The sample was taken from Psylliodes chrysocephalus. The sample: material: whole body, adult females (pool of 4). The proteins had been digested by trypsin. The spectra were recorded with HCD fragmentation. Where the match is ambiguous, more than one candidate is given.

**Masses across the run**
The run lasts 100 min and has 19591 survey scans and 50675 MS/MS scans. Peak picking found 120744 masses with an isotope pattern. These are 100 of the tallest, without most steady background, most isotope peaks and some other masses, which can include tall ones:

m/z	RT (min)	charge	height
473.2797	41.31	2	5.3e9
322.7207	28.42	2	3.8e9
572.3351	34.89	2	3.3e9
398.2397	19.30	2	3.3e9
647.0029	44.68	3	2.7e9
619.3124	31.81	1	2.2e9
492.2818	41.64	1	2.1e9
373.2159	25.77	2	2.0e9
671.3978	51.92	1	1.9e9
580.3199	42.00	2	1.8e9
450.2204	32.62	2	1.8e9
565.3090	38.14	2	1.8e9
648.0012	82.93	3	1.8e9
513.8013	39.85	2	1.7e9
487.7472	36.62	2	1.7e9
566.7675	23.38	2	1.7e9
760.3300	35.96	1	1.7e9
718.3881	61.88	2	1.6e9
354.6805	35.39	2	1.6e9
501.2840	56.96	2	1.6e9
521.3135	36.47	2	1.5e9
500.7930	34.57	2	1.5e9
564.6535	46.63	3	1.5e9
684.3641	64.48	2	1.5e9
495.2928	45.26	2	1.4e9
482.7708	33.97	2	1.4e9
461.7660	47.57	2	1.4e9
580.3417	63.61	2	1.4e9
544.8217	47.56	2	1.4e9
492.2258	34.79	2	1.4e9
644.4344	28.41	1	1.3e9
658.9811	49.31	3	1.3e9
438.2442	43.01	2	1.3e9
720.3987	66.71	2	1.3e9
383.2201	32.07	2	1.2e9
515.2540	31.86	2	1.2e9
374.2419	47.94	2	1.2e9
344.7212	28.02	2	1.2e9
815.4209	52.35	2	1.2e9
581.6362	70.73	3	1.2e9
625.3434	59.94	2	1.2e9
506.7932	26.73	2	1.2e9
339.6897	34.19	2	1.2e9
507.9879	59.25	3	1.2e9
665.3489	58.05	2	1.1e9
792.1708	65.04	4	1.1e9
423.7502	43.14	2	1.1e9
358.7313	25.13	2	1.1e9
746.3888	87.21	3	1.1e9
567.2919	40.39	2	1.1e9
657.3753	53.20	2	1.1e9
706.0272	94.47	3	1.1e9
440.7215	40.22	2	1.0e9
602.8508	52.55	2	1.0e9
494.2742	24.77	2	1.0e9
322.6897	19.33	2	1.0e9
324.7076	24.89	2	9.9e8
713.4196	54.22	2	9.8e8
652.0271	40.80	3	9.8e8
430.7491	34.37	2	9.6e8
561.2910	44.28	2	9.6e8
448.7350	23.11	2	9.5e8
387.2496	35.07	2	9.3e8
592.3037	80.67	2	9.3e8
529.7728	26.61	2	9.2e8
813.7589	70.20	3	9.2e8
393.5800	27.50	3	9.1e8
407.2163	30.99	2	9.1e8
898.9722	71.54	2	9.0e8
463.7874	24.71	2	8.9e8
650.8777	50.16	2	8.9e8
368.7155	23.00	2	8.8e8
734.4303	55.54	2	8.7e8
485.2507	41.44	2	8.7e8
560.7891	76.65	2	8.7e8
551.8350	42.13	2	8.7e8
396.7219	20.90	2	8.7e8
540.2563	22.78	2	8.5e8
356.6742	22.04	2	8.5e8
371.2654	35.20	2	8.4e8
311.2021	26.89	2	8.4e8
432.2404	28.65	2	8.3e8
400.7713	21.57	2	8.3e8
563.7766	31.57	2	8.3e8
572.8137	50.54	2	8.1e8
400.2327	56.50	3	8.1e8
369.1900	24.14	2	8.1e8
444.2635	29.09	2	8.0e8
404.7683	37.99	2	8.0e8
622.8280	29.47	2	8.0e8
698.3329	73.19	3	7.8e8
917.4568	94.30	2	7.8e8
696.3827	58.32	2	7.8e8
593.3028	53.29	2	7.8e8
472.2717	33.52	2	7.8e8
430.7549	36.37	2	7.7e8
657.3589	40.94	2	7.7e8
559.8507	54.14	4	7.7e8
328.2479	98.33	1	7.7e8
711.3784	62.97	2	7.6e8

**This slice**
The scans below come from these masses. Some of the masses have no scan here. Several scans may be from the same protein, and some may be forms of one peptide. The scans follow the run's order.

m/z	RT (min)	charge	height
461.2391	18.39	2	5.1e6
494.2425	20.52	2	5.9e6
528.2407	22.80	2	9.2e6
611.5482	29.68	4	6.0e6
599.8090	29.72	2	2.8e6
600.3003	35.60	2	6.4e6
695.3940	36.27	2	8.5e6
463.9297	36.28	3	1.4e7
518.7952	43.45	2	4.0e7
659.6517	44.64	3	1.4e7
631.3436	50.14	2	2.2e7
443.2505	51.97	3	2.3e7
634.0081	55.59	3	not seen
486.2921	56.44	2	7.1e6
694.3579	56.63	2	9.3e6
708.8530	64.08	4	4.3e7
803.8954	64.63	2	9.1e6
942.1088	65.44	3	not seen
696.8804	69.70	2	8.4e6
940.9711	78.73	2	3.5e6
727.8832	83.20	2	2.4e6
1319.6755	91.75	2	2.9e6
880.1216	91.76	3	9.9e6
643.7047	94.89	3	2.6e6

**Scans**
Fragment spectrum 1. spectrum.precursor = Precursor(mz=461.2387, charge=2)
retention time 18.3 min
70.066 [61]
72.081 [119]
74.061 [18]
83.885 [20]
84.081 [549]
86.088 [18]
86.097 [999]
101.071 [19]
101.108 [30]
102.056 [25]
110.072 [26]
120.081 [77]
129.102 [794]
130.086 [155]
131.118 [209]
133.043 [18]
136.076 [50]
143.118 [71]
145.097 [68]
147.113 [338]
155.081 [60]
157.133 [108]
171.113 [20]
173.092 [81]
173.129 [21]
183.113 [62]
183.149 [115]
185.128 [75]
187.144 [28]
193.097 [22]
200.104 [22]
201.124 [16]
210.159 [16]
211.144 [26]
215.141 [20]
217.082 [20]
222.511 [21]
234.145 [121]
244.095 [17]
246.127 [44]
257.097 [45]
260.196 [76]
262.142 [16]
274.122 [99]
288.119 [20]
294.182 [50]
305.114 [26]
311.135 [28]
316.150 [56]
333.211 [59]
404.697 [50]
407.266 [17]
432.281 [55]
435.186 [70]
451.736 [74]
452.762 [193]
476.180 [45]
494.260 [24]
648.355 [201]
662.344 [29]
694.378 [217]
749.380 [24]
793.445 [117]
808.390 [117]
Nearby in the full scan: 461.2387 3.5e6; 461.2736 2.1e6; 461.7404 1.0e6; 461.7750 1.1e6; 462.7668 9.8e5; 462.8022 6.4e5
Marked peaks: 147.113 -> y1; 234.145 -> y2; 333.211 -> y3; 432.281 -> y4; 648.355 -> y6; 808.390 -> y7; 404.697 -> y7^2+; 274.122 -> b2; 129.102 -> y1-H2O; 130.086 -> y1-NH3; 246.127 -> a2; 316.150 -> internal TDV; 476.180 -> internal C[+57.0215]TDV; 72.081 -> imm(V); 74.061 -> imm(T); 84.081 -> imm(K-NH3); 86.097 -> imm(L/I); 101.108 -> imm(K); 133.043 -> imm(C(cam))
Putative peptide: LC[+57.0215]TDVVSK [99%]
Protein: Transferrin-like domain-containing protein (PSYICH_LOCUS2989, A0A9P0G9J0)

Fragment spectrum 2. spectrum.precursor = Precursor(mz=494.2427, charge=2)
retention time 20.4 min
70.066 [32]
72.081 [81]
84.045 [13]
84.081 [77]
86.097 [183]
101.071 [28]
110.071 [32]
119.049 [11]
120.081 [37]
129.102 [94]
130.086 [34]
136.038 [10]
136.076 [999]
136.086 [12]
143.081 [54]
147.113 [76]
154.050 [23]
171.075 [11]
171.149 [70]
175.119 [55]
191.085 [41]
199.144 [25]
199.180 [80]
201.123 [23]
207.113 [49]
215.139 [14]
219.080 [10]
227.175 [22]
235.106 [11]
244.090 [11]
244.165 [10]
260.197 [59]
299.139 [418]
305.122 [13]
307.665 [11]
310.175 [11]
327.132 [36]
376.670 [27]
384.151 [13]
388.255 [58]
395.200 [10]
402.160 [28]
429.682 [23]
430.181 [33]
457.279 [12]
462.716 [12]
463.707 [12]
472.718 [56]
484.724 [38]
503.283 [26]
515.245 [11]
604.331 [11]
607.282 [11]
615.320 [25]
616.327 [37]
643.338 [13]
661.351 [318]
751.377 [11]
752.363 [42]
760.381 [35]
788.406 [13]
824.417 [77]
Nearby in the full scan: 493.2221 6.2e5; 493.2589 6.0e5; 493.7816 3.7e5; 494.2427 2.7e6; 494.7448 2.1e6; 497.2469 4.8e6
Marked peaks: 147.113 -> y1; 260.197 -> y2; 388.255 -> y4; 503.283 -> y5; 604.331 -> y6; 661.351 -> y7; 824.417 -> y8; 327.132 -> b2; 384.151 -> b3; 129.102 -> y1-H2O; 130.086 -> y1-NH3; 643.338 -> y7-H2O; 299.139 -> a2; 244.090 -> internal DGA; 84.081 -> imm(K-NH3); 86.097 -> imm(L/I); 136.076 -> imm(Y)
Putative peptide: YYGTDGALK [99%]
Protein: Transferrin-like domain-containing protein (PSYICH_LOCUS2989, A0A9P0G9J0)

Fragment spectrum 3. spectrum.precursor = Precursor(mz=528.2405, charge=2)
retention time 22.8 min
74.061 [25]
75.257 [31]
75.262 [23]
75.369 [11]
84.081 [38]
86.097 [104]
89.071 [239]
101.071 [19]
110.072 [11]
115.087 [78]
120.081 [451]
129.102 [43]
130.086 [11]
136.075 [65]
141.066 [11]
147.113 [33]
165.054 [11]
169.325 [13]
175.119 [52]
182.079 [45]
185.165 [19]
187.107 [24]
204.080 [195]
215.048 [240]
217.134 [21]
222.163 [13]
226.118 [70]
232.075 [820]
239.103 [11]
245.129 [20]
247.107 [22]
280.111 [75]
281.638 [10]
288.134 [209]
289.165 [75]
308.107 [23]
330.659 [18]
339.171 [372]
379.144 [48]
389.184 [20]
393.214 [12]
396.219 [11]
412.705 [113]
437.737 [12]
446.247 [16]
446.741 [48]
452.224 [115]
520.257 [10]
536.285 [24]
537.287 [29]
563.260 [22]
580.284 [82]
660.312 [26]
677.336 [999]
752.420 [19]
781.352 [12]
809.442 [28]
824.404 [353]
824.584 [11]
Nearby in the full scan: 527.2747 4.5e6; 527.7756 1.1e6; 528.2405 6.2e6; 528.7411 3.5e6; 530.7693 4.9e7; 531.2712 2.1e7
Marked peaks: 175.119 -> y1; 289.165 -> y3; 452.224 -> y4; 580.284 -> y5; 677.336 -> y6; 339.171 -> y6^2+; 824.404 -> y7; 412.705 -> y7^2+; 232.075 -> b2; 379.144 -> b3; 563.260 -> y5-NH3; 660.312 -> y6-NH3; 330.659 -> y6-NH3^2+; 204.080 -> a2; 217.134 -> internal FP-CO; 226.118 -> internal PQ; 245.129 -> internal FP; 280.111 -> internal C[+57.0215]F-CO; 308.107 -> internal C[+57.0215]F; 389.184 -> internal PQY; 101.071 -> imm(Q); 120.081 -> imm(F); 136.075 -> imm(Y)
Putative peptide: AC[+57.0215]FPQYGGR [99%]
Protein: Transferrin-like domain-containing protein (PSYICH_LOCUS2989, A0A9P0G9J0)

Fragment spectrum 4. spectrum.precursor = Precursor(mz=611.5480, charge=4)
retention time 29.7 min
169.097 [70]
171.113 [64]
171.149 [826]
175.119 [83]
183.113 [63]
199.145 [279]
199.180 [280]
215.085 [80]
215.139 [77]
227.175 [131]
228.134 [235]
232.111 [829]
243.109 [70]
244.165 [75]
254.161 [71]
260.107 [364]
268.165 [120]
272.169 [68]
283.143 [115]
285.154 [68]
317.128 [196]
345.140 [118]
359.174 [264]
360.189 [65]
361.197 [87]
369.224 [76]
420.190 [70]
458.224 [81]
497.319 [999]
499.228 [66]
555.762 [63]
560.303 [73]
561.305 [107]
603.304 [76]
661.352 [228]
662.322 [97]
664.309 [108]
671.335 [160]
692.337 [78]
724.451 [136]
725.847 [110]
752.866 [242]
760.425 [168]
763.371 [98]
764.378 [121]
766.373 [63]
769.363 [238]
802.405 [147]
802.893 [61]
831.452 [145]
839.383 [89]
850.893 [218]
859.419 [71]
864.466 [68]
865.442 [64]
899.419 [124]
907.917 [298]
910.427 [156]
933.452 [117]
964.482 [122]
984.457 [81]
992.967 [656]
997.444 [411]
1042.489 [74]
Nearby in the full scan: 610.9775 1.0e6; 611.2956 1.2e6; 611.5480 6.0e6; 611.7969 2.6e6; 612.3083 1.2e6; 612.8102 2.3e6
Marked peaks: 244.165 -> y2; 497.319 -> y4; 724.451 -> y6; 725.847 -> y12^2+; 769.363 -> y13^2+; 850.893 -> y14^2+; 907.917 -> y15^2+; 992.967 -> y17^2+; 662.322 -> y17^3+; 199.145 -> b2; 359.174 -> b3; 984.457 -> y17-NH3^2+; 171.149 -> a2; 171.113 -> internal GL; 228.134 -> internal LN; 232.111 -> internal VC[+57.0215]-CO; 243.109 -> internal QN; 254.161 -> internal PR; 260.107 -> internal VC[+57.0215]; 285.154 -> internal GLN; 317.128 -> internal C[+57.0215]VG
Putative peptide: VVC[+57.0215]VGLNYSGHC[+57.0215]DEQNIPRPK picked at isotope +1 [99%]
Protein: Fumarylacetoacetase-like C-terminal domain-containing protein (PSYICH_LOCUS14437, A0A9P0DC59)

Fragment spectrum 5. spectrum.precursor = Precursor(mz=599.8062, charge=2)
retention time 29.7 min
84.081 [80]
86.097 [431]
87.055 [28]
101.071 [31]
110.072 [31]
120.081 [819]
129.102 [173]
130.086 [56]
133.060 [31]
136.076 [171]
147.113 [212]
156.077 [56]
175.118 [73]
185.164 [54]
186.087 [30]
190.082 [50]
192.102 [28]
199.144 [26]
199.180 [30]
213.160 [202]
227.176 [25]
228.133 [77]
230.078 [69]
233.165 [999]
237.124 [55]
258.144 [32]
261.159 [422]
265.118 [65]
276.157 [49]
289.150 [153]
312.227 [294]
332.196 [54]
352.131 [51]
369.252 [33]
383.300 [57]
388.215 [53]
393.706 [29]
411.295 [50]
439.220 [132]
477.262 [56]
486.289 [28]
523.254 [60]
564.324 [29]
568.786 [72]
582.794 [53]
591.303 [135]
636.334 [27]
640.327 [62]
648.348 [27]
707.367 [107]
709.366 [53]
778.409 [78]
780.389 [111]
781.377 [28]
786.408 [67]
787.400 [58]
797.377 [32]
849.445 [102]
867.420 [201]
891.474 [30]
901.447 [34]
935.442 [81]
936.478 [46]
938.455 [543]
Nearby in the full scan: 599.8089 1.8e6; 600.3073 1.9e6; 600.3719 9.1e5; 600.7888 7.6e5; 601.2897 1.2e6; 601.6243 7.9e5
Marked peaks: 147.113 -> y1; 276.157 -> y2; 439.220 -> y3; 780.389 -> y7; 867.420 -> y8; 938.455 -> y9; 261.159 -> b2; 332.196 -> b3; 129.102 -> y1-H2O; 130.086 -> y1-NH3; 258.144 -> y2-H2O; 233.165 -> a2; 84.081 -> imm(K-NH3); 86.097 -> imm(L/I); 87.055 -> imm(N); 120.081 -> imm(F); 136.076 -> imm(Y)
Putative peptide: FLASGNGLYEK [99%]
Protein: Fumarylacetoacetase-like C-terminal domain-containing protein (PSYICH_LOCUS14437, A0A9P0DC59)

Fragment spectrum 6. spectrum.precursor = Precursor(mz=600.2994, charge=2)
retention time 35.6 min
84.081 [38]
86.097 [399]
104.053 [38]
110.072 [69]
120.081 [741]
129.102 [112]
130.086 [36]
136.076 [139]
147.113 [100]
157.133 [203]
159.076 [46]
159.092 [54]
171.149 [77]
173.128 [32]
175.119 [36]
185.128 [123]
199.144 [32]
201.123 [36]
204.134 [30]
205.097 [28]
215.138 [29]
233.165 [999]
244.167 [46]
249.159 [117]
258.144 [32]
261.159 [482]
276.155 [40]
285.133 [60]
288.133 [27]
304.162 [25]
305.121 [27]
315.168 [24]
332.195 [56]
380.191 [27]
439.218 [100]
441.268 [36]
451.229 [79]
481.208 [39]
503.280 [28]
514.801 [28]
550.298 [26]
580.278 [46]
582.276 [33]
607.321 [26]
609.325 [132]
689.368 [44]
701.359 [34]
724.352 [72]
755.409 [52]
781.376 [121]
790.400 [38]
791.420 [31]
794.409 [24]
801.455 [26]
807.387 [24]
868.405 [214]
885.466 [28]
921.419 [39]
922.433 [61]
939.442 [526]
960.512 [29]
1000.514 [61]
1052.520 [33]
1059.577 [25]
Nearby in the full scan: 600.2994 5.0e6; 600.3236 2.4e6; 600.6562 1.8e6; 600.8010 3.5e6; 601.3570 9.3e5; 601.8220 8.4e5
Compared with scan 5, this peptide measures about 0.99 Da heavier. Recurring here: scan 5's b2, b3, y1, y2 and y3. Moved by the same mass: that scan's y7 to 781.376, y8 to 868.405, y9 to 939.442.
Marked peaks: 147.113 -> y1; 276.155 -> y2; 439.218 -> y3; 609.325 -> y5; 724.352 -> y6; 781.376 -> y7; 868.405 -> y8; 939.442 -> y9; 1052.520 -> y10; 261.159 -> b2; 332.195 -> b3; 129.102 -> y1-H2O; 130.086 -> y1-NH3; 258.144 -> y2-H2O; 233.165 -> a2; 157.133 -> internal LA-CO; 159.076 -> internal AS; 185.128 -> internal LA; 84.081 -> imm(K-NH3); 86.097 -> imm(L/I); 120.081 -> imm(F); 136.076 -> imm(Y)
Putative peptide: FLASGN[+0.9840]GLYEK [99%]
Protein: Fumarylacetoacetase-like C-terminal domain-containing protein (PSYICH_LOCUS14437, A0A9P0DC59)

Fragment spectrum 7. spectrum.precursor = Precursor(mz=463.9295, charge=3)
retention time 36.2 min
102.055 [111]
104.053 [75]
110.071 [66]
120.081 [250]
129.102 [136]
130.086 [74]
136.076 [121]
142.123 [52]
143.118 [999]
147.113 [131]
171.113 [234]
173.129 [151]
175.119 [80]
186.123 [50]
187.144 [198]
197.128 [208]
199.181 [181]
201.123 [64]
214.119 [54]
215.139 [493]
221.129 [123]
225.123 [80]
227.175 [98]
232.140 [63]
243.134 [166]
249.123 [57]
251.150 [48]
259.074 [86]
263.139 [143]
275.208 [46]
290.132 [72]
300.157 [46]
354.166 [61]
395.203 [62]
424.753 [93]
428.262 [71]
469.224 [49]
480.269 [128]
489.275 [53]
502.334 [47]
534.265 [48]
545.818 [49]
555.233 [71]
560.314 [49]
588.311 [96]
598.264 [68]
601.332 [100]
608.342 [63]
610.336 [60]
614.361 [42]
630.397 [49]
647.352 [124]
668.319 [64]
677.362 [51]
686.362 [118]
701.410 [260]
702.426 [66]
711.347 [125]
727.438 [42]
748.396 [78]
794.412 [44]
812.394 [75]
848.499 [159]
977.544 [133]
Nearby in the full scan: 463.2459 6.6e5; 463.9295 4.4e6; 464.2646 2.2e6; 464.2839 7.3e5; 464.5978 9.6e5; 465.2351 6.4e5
Marked peaks: 147.113 -> y1; 275.208 -> y2; 502.334 -> y4; 630.397 -> y5; 848.499 -> y7; 424.753 -> y7^2+; 977.544 -> y8; 489.275 -> y8^2+; 545.818 -> y9^2+; 610.336 -> y10^2+; 171.113 -> b2; 300.157 -> b3; 129.102 -> y1-H2O; 130.086 -> y1-NH3; 480.269 -> y8-H2O^2+; 601.332 -> y10-H2O^2+; 143.118 -> a2; 102.055 -> imm(E); 120.081 -> imm(F)
Putative peptide: GIEIEFAQNLKK [99%]
Protein: Transferrin-like domain-containing protein (PSYICH_LOCUS2989, A0A9P0G9J0)

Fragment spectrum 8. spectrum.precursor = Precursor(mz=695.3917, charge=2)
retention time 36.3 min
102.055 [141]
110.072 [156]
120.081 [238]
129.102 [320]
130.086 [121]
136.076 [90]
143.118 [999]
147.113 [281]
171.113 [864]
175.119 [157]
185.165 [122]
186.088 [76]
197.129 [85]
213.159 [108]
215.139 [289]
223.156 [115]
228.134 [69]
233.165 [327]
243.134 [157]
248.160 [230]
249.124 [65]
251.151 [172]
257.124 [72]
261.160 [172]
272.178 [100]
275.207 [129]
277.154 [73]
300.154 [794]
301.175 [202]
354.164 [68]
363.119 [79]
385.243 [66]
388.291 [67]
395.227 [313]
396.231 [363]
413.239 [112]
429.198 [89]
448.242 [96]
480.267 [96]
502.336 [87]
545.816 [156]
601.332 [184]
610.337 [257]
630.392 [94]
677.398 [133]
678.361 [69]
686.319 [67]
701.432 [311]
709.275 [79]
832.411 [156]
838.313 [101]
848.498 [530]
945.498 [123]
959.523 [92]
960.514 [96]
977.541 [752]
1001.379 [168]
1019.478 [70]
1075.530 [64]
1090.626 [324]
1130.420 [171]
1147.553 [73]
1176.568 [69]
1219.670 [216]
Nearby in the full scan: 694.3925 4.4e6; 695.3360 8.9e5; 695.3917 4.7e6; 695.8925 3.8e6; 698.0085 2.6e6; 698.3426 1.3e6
The same neutral mass as scan 7, in a different charge state and at about the same time. The peaks in common include that scan's y1, y2, y4, y5, y7, y8, y9^2+ and y10^2+.
Marked peaks: 147.113 -> y1; 275.207 -> y2; 388.291 -> y3; 502.336 -> y4; 630.392 -> y5; 701.432 -> y6; 848.498 -> y7; 977.541 -> y8; 1090.626 -> y9; 545.816 -> y9^2+; 1219.670 -> y10; 610.337 -> y10^2+; 171.113 -> b2; 300.154 -> b3; 413.239 -> b4; 129.102 -> y1-H2O; 130.086 -> y1-NH3; 959.523 -> y8-H2O; 960.514 -> y8-NH3; 480.267 -> y8-H2O^2+; 601.332 -> y10-H2O^2+; 395.227 -> b4-H2O; 143.118 -> a2; 385.243 -> a4; 215.139 -> internal IE-CO; 228.134 -> internal NL; 243.134 -> internal IE; 102.055 -> imm(E); 120.081 -> imm(F)
Putative peptide: GIEIEFAQNLKK [99%]
Protein: Transferrin-like domain-containing protein (PSYICH_LOCUS2989, A0A9P0G9J0)

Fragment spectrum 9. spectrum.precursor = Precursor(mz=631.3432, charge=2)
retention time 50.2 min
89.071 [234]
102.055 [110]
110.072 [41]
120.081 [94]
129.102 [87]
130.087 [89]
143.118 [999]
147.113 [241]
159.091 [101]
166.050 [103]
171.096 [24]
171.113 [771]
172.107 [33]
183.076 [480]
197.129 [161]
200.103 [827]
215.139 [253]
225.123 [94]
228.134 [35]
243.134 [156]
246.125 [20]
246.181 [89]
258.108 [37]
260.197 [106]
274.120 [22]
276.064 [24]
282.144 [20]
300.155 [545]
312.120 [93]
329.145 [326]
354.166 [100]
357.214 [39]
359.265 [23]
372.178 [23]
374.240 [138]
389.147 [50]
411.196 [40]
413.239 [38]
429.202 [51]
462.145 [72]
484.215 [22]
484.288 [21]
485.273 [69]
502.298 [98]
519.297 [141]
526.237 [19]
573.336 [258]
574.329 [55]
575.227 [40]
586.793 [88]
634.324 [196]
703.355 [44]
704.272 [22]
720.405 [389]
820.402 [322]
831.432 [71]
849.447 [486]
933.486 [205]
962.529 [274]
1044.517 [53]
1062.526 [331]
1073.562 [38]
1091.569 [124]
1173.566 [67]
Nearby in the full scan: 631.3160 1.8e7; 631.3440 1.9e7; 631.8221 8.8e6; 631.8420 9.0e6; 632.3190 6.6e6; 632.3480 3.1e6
Against scan 7, this peptide measures about 128.09 Da lighter. Shared peaks include scan 7's b2, b3 and y1. Moved by the same mass: scan 7's y4 to 374.240 (y3 here), y5 to 502.298 (y4 here), y7 to 720.405 (y6 here), y8 to 849.447 (y7 here).
Marked peaks: 147.113 -> y1; 260.197 -> y2; 374.240 -> y3; 502.298 -> y4; 573.336 -> y5; 720.405 -> y6; 849.447 -> y7; 962.529 -> y8; 1091.569 -> y9; 171.113 -> b2; 300.155 -> b3; 413.239 -> b4; 129.102 -> y1-H2O; 130.087 -> y1-NH3; 357.214 -> y3-NH3; 484.288 -> y4-H2O; 485.273 -> y4-NH3; 831.432 -> y7-H2O; 1073.562 -> y9-H2O; 282.144 -> b3-H2O; 143.118 -> a2; 172.107 -> internal AQ-CO; 200.103 -> internal AQ; 215.139 -> internal IE-CO; 225.123 -> internal IE-H2O; 228.134 -> internal NL; 243.134 -> internal IE; 354.166 -> internal EIE-H2O; 372.178 -> internal EIE; 102.055 -> imm(E); 120.081 -> imm(F)
Putative peptide: GIEIEFAQNLK [99%]
Protein: Transferrin-like domain-containing protein (PSYICH_LOCUS2989, A0A9P0G9J0)

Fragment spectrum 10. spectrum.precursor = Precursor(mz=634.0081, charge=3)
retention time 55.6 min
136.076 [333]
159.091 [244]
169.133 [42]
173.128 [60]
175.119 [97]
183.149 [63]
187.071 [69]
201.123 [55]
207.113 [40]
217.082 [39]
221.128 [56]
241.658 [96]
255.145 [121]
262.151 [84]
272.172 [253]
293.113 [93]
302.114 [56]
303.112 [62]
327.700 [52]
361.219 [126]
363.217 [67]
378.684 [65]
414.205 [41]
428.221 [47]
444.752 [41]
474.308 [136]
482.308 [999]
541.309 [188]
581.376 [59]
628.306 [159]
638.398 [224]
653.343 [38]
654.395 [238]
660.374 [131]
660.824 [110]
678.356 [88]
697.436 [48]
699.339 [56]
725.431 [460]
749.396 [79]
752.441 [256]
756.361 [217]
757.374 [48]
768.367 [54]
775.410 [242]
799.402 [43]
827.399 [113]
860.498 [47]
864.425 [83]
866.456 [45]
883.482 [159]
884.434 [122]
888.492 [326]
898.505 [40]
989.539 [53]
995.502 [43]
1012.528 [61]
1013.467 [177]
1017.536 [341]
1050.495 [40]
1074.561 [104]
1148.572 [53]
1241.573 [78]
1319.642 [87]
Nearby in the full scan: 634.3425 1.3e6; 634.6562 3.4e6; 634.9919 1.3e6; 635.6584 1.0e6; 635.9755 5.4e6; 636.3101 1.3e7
Marked peaks: 175.119 -> y1; 272.172 -> y2; 482.308 -> y4; 241.658 -> y4^2+; 581.376 -> y5; 638.398 -> y6; 752.441 -> y7; 883.482 -> y8; 1012.528 -> y9; 428.221 -> b4; 541.309 -> b5; 654.395 -> b6; 327.700 -> b6^2+; 725.431 -> b7; 363.217 -> b7^2+; 888.492 -> b8; 444.752 -> b8^2+; 1017.536 -> b9; 1148.572 -> b10; 1319.642 -> b12; 255.145 -> y2-NH3; 866.456 -> y8-NH3; 995.502 -> y9-NH3; 262.151 -> b5-H2O^2+; 697.436 -> a7; 860.498 -> a8; 989.539 -> a9; 293.113 -> internal YE; 303.112 -> internal MNG; 136.076 -> imm(Y)
Putative peptide: RGDVILAYEMNGVPIPR [99%]
Protein: Sulfite oxidase (PSYICH_LOCUS5009, A0A9P0GAI2)

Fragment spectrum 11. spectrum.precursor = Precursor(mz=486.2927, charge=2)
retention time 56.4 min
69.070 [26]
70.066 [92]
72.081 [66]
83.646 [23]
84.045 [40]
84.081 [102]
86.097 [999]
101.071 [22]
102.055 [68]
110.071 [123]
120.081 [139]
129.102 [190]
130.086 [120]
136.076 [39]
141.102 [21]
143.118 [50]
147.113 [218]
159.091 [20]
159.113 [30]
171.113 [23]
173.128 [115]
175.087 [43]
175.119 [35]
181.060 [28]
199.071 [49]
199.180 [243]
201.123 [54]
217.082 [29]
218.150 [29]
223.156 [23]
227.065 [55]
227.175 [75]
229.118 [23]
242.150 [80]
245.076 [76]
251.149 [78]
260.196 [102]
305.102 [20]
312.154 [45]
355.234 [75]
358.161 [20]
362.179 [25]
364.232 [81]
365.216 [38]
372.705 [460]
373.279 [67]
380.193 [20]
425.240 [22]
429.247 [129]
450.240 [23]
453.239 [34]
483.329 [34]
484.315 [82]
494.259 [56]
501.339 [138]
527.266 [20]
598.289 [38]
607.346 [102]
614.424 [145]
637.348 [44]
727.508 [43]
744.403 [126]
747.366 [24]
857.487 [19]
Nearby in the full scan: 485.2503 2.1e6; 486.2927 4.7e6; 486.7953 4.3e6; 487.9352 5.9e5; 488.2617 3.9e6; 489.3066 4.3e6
Marked peaks: 147.113 -> y1; 260.196 -> y2; 373.279 -> y3; 501.339 -> y4; 614.424 -> y5; 727.508 -> y6; 245.076 -> b2; 358.161 -> b3; 129.102 -> y1-H2O; 130.086 -> y1-NH3; 483.329 -> y4-H2O; 484.315 -> y4-NH3; 227.065 -> b2-H2O; 453.239 -> b4-H2O; 102.055 -> a1; 217.082 -> a2; 199.180 -> internal II-CO; 201.123 -> internal DI-CO; 227.175 -> internal II; 229.118 -> internal DI; 242.150 -> internal IQ; 355.234 -> internal IIQ; 84.045 -> imm(E-H2O); 84.081 -> imm(K-NH3); 86.097 -> imm(L/I); 101.071 -> imm(Q)
Putative peptide: EDIIQLLK [98%]
Protein: Transferrin-like domain-containing protein (PSYICH_LOCUS2989, A0A9P0G9J0)

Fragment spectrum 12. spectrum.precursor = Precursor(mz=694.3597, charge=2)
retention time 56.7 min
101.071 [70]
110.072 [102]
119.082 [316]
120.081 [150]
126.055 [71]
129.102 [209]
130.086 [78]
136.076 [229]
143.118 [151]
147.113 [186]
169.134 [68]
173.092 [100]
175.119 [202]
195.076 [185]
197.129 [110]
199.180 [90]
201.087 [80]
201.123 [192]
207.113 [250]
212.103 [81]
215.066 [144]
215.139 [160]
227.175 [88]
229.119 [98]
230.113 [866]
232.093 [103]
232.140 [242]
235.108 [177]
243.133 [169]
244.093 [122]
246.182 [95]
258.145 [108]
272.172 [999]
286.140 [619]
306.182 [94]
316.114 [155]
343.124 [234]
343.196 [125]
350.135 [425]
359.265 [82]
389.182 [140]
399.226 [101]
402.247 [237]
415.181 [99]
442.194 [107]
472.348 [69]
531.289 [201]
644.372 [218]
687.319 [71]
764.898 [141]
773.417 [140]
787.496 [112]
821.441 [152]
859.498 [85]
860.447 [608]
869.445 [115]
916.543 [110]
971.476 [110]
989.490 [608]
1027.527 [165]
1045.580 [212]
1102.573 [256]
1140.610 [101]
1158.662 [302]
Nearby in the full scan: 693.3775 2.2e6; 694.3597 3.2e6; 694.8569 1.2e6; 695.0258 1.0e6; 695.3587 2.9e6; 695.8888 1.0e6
Marked peaks: 175.119 -> y1; 232.140 -> y2; 402.247 -> y4; 531.289 -> y5; 644.372 -> y6; 773.417 -> y7; 860.447 -> y8; 989.490 -> y9; 1102.573 -> y10; 286.140 -> b3; 399.226 -> b4; 971.476 -> y9-H2O; 258.145 -> a3
Putative peptide: GDILESEIEGIGR [99%]
Protein: Fumarylacetoacetase-like C-terminal domain-containing protein (PSYICH_LOCUS14437, A0A9P0DC59)

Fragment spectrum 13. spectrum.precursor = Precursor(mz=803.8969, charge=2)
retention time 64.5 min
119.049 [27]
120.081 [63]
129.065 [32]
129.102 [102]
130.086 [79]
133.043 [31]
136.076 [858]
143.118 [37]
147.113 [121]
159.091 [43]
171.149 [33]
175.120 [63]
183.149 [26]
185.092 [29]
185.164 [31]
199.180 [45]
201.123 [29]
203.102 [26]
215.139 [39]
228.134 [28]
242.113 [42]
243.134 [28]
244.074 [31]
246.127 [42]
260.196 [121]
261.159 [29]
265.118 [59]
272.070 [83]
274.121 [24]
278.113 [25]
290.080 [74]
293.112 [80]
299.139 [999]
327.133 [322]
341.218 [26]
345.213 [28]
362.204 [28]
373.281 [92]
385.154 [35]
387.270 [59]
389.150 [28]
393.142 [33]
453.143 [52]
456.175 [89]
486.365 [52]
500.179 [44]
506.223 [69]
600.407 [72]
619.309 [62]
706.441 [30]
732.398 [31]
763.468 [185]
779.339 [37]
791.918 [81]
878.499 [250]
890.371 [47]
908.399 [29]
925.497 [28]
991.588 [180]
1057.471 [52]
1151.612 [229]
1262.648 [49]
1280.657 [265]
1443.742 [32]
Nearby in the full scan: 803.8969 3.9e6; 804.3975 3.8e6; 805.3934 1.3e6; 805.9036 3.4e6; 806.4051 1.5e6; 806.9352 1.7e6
Marked peaks: 147.113 -> y1; 260.196 -> y2; 373.281 -> y3; 486.365 -> y4; 600.407 -> y5; 763.468 -> y6; 878.499 -> y7; 991.588 -> y8; 1151.612 -> y9; 1280.657 -> y10; 327.133 -> b2; 456.175 -> b3; 129.102 -> y1-H2O; 130.086 -> y1-NH3; 1262.648 -> y10-H2O; 299.139 -> a2; 228.134 -> internal NL; 246.127 -> internal C[+57.0215]L-CO; 265.118 -> internal YE-CO; 272.070 -> internal EC[+57.0215]-H2O; 274.121 -> internal C[+57.0215]L; 278.113 -> internal YN; 290.080 -> internal EC[+57.0215]; 293.112 -> internal YE; 341.218 -> internal NLL; 389.150 -> internal C[+57.0215]LD; 393.142 -> internal DYN; 453.143 -> internal YEC[+57.0215]; 506.223 -> internal LDYN; 133.043 -> imm(C(cam)); 136.076 -> imm(Y)
Putative peptide: YYEC[+57.0215]LDYNLLLK [99%]
Protein: Chitin-binding type-2 domain-containing protein (PSYICH_LOCUS1434, A0A9P0G202)

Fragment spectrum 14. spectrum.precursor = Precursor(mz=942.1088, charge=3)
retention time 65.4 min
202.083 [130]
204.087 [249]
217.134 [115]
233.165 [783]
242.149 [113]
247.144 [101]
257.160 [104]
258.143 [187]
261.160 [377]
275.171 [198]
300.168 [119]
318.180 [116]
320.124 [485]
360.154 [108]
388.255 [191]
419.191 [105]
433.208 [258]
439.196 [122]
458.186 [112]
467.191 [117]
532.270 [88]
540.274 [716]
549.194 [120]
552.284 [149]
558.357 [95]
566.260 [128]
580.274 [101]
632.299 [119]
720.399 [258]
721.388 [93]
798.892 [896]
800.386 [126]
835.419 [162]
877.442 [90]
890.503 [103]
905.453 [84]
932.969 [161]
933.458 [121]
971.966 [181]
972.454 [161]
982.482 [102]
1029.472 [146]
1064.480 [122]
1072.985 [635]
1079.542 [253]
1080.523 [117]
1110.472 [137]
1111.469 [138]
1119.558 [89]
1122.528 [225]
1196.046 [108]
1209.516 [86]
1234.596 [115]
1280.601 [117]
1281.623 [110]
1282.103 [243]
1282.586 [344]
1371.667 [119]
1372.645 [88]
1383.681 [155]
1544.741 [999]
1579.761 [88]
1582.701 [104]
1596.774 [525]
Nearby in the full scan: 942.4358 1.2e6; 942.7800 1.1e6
Marked peaks: 275.171 -> y2; 388.255 -> y3; 558.357 -> y5; 890.503 -> y8; 1119.558 -> y10; 1234.596 -> y11; 1371.667 -> y12; 1596.774 -> y15; 798.892 -> y15^2+; 971.966 -> y18^2+; 1029.472 -> y19^2+; 1072.985 -> y20^2+; 1122.528 -> y21^2+; 1196.046 -> y22^2+; 261.160 -> b2; 318.180 -> b3; 433.208 -> b4; 580.274 -> b5; 257.160 -> y2-H2O; 258.143 -> y2-NH3; 1579.761 -> y15-NH3; 1064.480 -> y20-NH3^2+; 300.168 -> b3-H2O; 1110.472 -> b10-H2O; 1209.516 -> b11-H2O; 233.165 -> a2; 552.284 -> a5; 242.149 -> internal IQ; 247.144 -> internal FV; 320.124 -> internal FGD; 419.191 -> internal GDFV; 467.191 -> internal FGDF; 1111.469 -> b10-H2O M+1
Putative peptide: LFGDFVSDSC[+57.0215]VPGAHDNDFNAGLIQK picked at isotope +1 [99%]
Protein: Transferrin-like domain-containing protein (PSYICH_LOCUS2989, A0A9P0G9J0)

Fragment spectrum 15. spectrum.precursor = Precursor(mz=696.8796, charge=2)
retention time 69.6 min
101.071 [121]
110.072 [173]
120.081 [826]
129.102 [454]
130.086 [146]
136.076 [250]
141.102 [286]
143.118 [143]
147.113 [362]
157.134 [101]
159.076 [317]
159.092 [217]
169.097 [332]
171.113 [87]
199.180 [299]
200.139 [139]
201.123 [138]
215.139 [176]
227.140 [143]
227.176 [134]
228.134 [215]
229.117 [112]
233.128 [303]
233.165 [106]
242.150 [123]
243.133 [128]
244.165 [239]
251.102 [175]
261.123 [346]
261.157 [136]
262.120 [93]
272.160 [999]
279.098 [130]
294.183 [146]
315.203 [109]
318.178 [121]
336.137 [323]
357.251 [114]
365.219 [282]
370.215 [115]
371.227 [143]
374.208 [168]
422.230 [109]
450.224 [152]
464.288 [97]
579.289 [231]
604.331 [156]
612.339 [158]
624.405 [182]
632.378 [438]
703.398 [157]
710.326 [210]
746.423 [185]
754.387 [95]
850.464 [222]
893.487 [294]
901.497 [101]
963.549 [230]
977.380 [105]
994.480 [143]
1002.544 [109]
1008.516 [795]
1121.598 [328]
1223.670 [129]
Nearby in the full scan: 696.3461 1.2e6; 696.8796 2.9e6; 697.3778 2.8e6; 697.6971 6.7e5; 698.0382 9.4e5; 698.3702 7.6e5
Marked peaks: 147.113 -> y1; 294.183 -> y2; 365.219 -> y3; 464.288 -> y4; 632.378 -> y6; 746.423 -> y7; 893.487 -> y8; 1008.516 -> y9; 1121.598 -> y10; 159.076 -> b2; 272.160 -> b3; 129.102 -> y1-H2O; 130.086 -> y1-NH3; 244.165 -> a3; 242.150 -> internal AVA; 120.081 -> imm(F)
Putative peptide: TGLIDFNPAVAFK [99%]
Protein: NTF2 domain-containing protein (PSYICH_LOCUS7055, A0A9P0G897)

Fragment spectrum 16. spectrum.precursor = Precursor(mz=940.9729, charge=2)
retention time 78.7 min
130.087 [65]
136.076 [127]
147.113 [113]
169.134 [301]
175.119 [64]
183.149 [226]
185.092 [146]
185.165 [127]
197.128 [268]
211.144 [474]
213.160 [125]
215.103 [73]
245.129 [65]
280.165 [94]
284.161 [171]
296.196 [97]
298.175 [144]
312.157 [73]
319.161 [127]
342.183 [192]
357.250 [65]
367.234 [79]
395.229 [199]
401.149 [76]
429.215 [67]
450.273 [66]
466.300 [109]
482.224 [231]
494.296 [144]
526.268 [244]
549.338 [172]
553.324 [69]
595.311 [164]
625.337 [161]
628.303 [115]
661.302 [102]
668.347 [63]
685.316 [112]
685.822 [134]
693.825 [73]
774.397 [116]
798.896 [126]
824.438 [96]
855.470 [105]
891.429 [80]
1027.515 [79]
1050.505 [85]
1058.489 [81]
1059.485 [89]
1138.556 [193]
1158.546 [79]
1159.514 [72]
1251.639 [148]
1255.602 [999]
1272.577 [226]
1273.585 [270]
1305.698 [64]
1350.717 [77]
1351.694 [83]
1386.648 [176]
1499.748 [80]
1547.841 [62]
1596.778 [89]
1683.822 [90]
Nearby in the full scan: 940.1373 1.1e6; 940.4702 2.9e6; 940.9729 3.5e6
Marked peaks: 147.113 -> y1; 319.161 -> y3; 482.224 -> y4; 595.311 -> y5; 855.470 -> y7; 1027.515 -> y9; 1158.546 -> y10; 1255.602 -> y11; 628.303 -> y11^2+; 1386.648 -> y12; 693.825 -> y12^2+; 1596.778 -> y14; 798.896 -> y14^2+; 1683.822 -> y15; 197.128 -> b2; 284.161 -> b3; 494.296 -> b5; 625.337 -> b6; 130.087 -> y1-NH3; 685.316 -> y12-NH3^2+; 169.134 -> a2; 466.300 -> a5; 183.149 -> internal PL-CO; 185.092 -> internal PS; 211.144 -> internal PL; 280.165 -> internal SPL-H2O; 298.175 -> internal SPL; 342.183 -> internal PLM; 395.229 -> internal PSPL; 401.149 -> internal PMGD; 429.215 -> internal SPLM; 526.268 -> internal PSPLM; 661.302 -> internal PMGDFI; 136.076 -> imm(Y); 685.822 -> y12-NH3^2+ M+1
Putative peptide: VPSPLMPMGDFIIYGDK picked at isotope +1 [99%]
Protein: NTF2 domain-containing protein (PSYICH_LOCUS7055, A0A9P0G897)

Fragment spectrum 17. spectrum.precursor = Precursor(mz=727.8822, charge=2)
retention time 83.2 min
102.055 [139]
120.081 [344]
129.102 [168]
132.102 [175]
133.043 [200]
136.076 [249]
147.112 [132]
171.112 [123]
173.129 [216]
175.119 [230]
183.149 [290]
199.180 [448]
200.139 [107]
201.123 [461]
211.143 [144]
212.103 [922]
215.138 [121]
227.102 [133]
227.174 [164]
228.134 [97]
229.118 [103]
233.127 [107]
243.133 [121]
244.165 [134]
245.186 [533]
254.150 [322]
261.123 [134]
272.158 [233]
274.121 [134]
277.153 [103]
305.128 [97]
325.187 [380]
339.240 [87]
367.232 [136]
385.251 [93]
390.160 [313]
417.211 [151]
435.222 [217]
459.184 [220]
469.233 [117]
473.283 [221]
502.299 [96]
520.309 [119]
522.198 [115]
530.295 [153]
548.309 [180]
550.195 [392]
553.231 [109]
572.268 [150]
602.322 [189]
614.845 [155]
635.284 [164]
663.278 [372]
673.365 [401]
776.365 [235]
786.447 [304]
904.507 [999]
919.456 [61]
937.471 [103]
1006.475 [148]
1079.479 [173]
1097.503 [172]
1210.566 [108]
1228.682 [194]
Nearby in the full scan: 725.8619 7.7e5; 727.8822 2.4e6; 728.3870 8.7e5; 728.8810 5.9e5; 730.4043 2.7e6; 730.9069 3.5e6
Marked peaks: 132.102 -> y1; 245.186 -> y2; 171.112 -> b2; 272.158 -> b3; 385.251 -> b4; 548.309 -> b5; 937.471 -> b8; 1097.503 -> b9; 1210.566 -> b10; 227.174 -> y2-H2O; 254.150 -> b3-H2O; 367.232 -> b4-H2O; 530.295 -> b5-H2O; 919.456 -> b8-H2O; 1079.479 -> b9-H2O; 244.165 -> a3; 435.222 -> internal GTIY; 550.195 -> internal PYEC[+57.0215]; 553.231 -> internal YPYE; 663.278 -> internal PYEC[+57.0215]I; 776.365 -> internal PYEC[+57.0215]II; 102.055 -> imm(E); 133.043 -> imm(C(cam)); 136.076 -> imm(Y)
Putative peptide: IGTIYPYEC[+57.0215]III [99%]
Protein: EGF-like domain-containing protein (PSYICH_LOCUS1219, A0A9P0CE43)

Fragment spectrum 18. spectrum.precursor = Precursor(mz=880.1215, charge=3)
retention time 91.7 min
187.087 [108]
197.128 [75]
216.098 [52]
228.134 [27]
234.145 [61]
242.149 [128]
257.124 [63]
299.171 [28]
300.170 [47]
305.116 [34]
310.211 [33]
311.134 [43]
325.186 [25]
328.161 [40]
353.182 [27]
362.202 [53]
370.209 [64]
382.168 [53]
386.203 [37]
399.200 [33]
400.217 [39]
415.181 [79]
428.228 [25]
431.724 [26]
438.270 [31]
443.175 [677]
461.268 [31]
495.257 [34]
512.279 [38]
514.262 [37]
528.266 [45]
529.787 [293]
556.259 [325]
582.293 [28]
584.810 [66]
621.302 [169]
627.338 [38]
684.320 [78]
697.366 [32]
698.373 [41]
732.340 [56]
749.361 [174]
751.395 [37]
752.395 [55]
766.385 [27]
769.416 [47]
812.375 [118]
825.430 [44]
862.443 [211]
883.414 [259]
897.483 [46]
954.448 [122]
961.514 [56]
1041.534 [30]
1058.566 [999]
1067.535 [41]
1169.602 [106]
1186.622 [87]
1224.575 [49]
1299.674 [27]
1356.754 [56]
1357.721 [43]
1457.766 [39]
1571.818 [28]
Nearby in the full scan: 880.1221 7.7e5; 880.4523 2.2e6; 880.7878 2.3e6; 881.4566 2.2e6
Marked peaks: 234.145 -> y2; 362.202 -> y3; 461.268 -> y4; 621.302 -> y5; 749.361 -> y6; 862.443 -> y7; 431.724 -> y7^2+; 961.514 -> y8; 1058.566 -> y9; 529.787 -> y9^2+; 1186.622 -> y10; 1457.766 -> y13; 1571.818 -> y14; 443.175 -> b3; 556.259 -> b4; 684.320 -> b5; 812.375 -> b6; 883.414 -> b7; 954.448 -> b8; 1067.535 -> b9; 732.340 -> y6-NH3; 1041.534 -> y9-NH3; 1169.602 -> y10-NH3; 584.810 -> y10-H2O^2+; 415.181 -> a3; 528.266 -> a4; 197.128 -> internal PV; 216.098 -> internal NT; 228.134 -> internal LN; 242.149 -> internal LQ; 257.124 -> internal QQ; 299.171 -> internal ALN; 300.170 -> internal LW; 310.211 -> internal PVI; 325.186 -> internal QPV; 328.161 -> internal QQA; 370.209 -> internal LQQ; 386.203 -> internal LNTG; 399.200 -> internal QQAA; 400.217 -> internal ALNT; 428.228 -> internal WLQ; 438.270 -> internal LQPV; 697.366 -> internal PVIQC[+57.0215]V
Putative peptide: C[+39.9949]LWLQQAALNTGLQPVIQC[+57.0215]VQSK [70%]
Protein: Transferrin-like domain-containing protein (PSYICH_LOCUS2989, A0A9P0G9J0), if the peptide is right

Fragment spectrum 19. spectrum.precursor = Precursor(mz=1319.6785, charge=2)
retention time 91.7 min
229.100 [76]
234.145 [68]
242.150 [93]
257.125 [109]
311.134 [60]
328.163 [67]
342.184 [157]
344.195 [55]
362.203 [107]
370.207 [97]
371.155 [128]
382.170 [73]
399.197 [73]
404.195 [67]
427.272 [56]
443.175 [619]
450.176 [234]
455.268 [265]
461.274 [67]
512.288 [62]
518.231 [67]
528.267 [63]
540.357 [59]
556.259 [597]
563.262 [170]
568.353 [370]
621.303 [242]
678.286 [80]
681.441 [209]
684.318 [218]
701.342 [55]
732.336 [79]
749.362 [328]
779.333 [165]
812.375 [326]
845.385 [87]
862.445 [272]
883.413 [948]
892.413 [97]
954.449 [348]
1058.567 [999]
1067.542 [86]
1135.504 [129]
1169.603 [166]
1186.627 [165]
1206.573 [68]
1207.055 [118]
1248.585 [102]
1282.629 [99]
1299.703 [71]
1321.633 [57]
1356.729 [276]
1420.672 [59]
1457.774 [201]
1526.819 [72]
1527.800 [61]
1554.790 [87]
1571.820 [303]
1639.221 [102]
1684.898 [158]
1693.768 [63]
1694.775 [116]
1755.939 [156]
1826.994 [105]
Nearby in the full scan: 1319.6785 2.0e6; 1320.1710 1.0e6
Marked peaks: 234.145 -> y2; 362.203 -> y3; 461.274 -> y4; 621.303 -> y5; 749.362 -> y6; 862.445 -> y7; 1058.567 -> y9; 1186.627 -> y10; 1299.703 -> y11; 1356.729 -> y12; 1457.774 -> y13; 1571.820 -> y14; 1684.898 -> y15; 1755.939 -> y16; 1826.994 -> y17; 443.175 -> b3; 556.259 -> b4; 684.318 -> b5; 812.375 -> b6; 883.413 -> b7; 954.449 -> b8; 1067.542 -> b9; 1282.629 -> b11; 344.195 -> y3-H2O; 732.336 -> y6-NH3; 1169.603 -> y10-NH3; 1554.790 -> y14-NH3; 1321.633 -> b12-H2O; 229.100 -> a2; 528.267 -> a4; 242.150 -> internal LQ; 257.125 -> internal QQ; 328.163 -> internal QQA; 370.207 -> internal LQQ; 399.197 -> internal QQAA
Putative peptide: C[+39.9949]LWLQQAALNTGLQPVIQC[+57.0215]VQSK [70%]
Protein: Transferrin-like domain-containing protein (PSYICH_LOCUS2989, A0A9P0G9J0), if the peptide is right

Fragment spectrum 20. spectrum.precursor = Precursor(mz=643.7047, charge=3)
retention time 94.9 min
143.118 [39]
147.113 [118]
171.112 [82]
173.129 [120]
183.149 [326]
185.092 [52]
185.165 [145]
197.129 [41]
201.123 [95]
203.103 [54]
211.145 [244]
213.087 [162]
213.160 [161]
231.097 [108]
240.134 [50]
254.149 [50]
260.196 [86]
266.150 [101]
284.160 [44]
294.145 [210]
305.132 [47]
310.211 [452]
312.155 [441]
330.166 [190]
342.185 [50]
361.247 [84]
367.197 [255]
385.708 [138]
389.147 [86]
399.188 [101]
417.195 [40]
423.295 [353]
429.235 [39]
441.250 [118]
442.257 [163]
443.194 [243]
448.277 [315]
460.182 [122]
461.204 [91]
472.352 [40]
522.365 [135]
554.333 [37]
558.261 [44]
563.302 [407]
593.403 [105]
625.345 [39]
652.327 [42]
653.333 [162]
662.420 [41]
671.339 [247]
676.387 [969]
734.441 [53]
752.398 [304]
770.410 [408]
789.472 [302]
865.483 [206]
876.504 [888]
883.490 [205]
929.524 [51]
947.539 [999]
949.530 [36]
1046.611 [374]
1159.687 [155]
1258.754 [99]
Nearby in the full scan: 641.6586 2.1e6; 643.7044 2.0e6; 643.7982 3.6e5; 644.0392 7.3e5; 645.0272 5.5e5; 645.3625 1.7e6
Marked peaks: 147.113 -> y1; 260.196 -> y2; 361.247 -> y3; 448.277 -> y4; 563.302 -> y5; 676.387 -> y6; 789.472 -> y7; 876.504 -> y8; 947.539 -> y9; 1046.611 -> y10; 1159.687 -> y11; 1258.754 -> y12; 231.097 -> b2; 330.166 -> b3; 461.204 -> b4; 558.261 -> b5; 671.339 -> b6; 770.410 -> b7; 883.490 -> b8; 929.524 -> y9-H2O; 213.087 -> b2-H2O; 312.155 -> b3-H2O; 443.194 -> b4-H2O; 653.333 -> b6-H2O; 752.398 -> b7-H2O; 865.483 -> b8-H2O; 203.103 -> a2; 143.118 -> internal VA-CO; 171.112 -> internal VA; 173.129 -> internal TV-CO; 183.149 -> internal PI-CO; 185.165 -> internal IV-CO; 201.123 -> internal TV; 211.145 -> internal PI; 213.160 -> internal IV; 310.211 -> internal PIV; 342.185 -> internal MPI; 417.195 -> internal IDST; 423.295 -> internal PIVL; 429.235 -> internal SIID; 441.250 -> internal VMPI; 522.365 -> internal PIVLV; 593.403 -> internal PIVLVA
Putative peptide: ETVMPIVLVASIIDSTIK [99%]
Protein: NTF2 domain-containing protein (PSYICH_LOCUS7055, A0A9P0G897)

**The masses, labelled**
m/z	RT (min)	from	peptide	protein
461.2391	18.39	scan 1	LC[+57.0215]TDVVSK	Transferrin-like domain-containing protein (A0A9P0G9J0)
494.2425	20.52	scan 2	YYGTDGALK	Transferrin-like domain-containing protein (A0A9P0G9J0)
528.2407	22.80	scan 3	AC[+57.0215]FPQYGGR	Transferrin-like domain-containing protein (A0A9P0G9J0)
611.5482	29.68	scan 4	VVC[+57.0215]VGLNYSGHC[+57.0215]DEQNIPRPK picked at isotope +1	Fumarylacetoacetase-like C-terminal domain-containing protein (A0A9P0DC59)
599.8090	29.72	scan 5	FLASGNGLYEK	Fumarylacetoacetase-like C-terminal domain-containing protein (A0A9P0DC59)
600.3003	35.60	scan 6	FLASGN[+0.9840]GLYEK	Fumarylacetoacetase-like C-terminal domain-containing protein (A0A9P0DC59)
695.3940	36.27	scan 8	GIEIEFAQNLKK	Transferrin-like domain-containing protein (A0A9P0G9J0)
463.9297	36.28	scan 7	GIEIEFAQNLKK	Transferrin-like domain-containing protein (A0A9P0G9J0)
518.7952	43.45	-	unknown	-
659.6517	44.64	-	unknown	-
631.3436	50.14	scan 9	GIEIEFAQNLK	Transferrin-like domain-containing protein (A0A9P0G9J0)
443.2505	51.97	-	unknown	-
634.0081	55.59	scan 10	RGDVILAYEMNGVPIPR	Sulfite oxidase (A0A9P0GAI2)
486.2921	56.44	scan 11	EDIIQLLK	Transferrin-like domain-containing protein (A0A9P0G9J0)
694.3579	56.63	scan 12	GDILESEIEGIGR	Fumarylacetoacetase-like C-terminal domain-containing protein (A0A9P0DC59)
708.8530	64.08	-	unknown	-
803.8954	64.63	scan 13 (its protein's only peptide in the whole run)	YYEC[+57.0215]LDYNLLLK	Chitin-binding type-2 domain-containing protein (A0A9P0G202) (rests on one peptide)
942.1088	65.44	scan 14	LFGDFVSDSC[+57.0215]VPGAHDNDFNAGLIQK picked at isotope +1	Transferrin-like domain-containing protein (A0A9P0G9J0)
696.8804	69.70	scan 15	TGLIDFNPAVAFK	NTF2 domain-containing protein (A0A9P0G897)
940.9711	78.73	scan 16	VPSPLMPMGDFIIYGDK picked at isotope +1	NTF2 domain-containing protein (A0A9P0G897)
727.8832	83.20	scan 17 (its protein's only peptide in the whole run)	IGTIYPYEC[+57.0215]III	EGF-like domain-containing protein (A0A9P0CE43) (rests on one peptide)
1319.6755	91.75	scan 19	C[+39.9949]LWLQQAALNTGLQPVIQC[+57.0215]VQSK (uncertain)	Transferrin-like domain-containing protein (A0A9P0G9J0), if the peptide is right
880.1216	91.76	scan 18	C[+39.9949]LWLQQAALNTGLQPVIQC[+57.0215]VQSK (uncertain)	Transferrin-like domain-containing protein (A0A9P0G9J0), if the peptide is right
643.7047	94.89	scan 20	ETVMPIVLVASIIDSTIK	NTF2 domain-containing protein (A0A9P0G897)

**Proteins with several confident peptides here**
- Scans 1, 2, 3, 7, 8, 9, 11 and 14: 7 peptides of Transferrin-like domain-containing protein (PSYICH_LOCUS2989, A0A9P0G9J0). These scans cover residues 24-31, 466-474, 498-523, 550-558 and 626-645 of its 718 residues. Scans 18 and 19 may belong here too.
- Scans 4, 5, 6 and 12: 3 peptides of Fumarylacetoacetase-like C-terminal domain-containing protein (PSYICH_LOCUS14437, A0A9P0DC59). These scans cover residues 75-85, 114-134 and 301-313 of its 319 residues.
- Scans 15, 16 and 20: 3 peptides of NTF2 domain-containing protein (PSYICH_LOCUS7055, A0A9P0G897). These scans cover residues 155-171, 697-709 and 1617-1634 of its 2246 residues.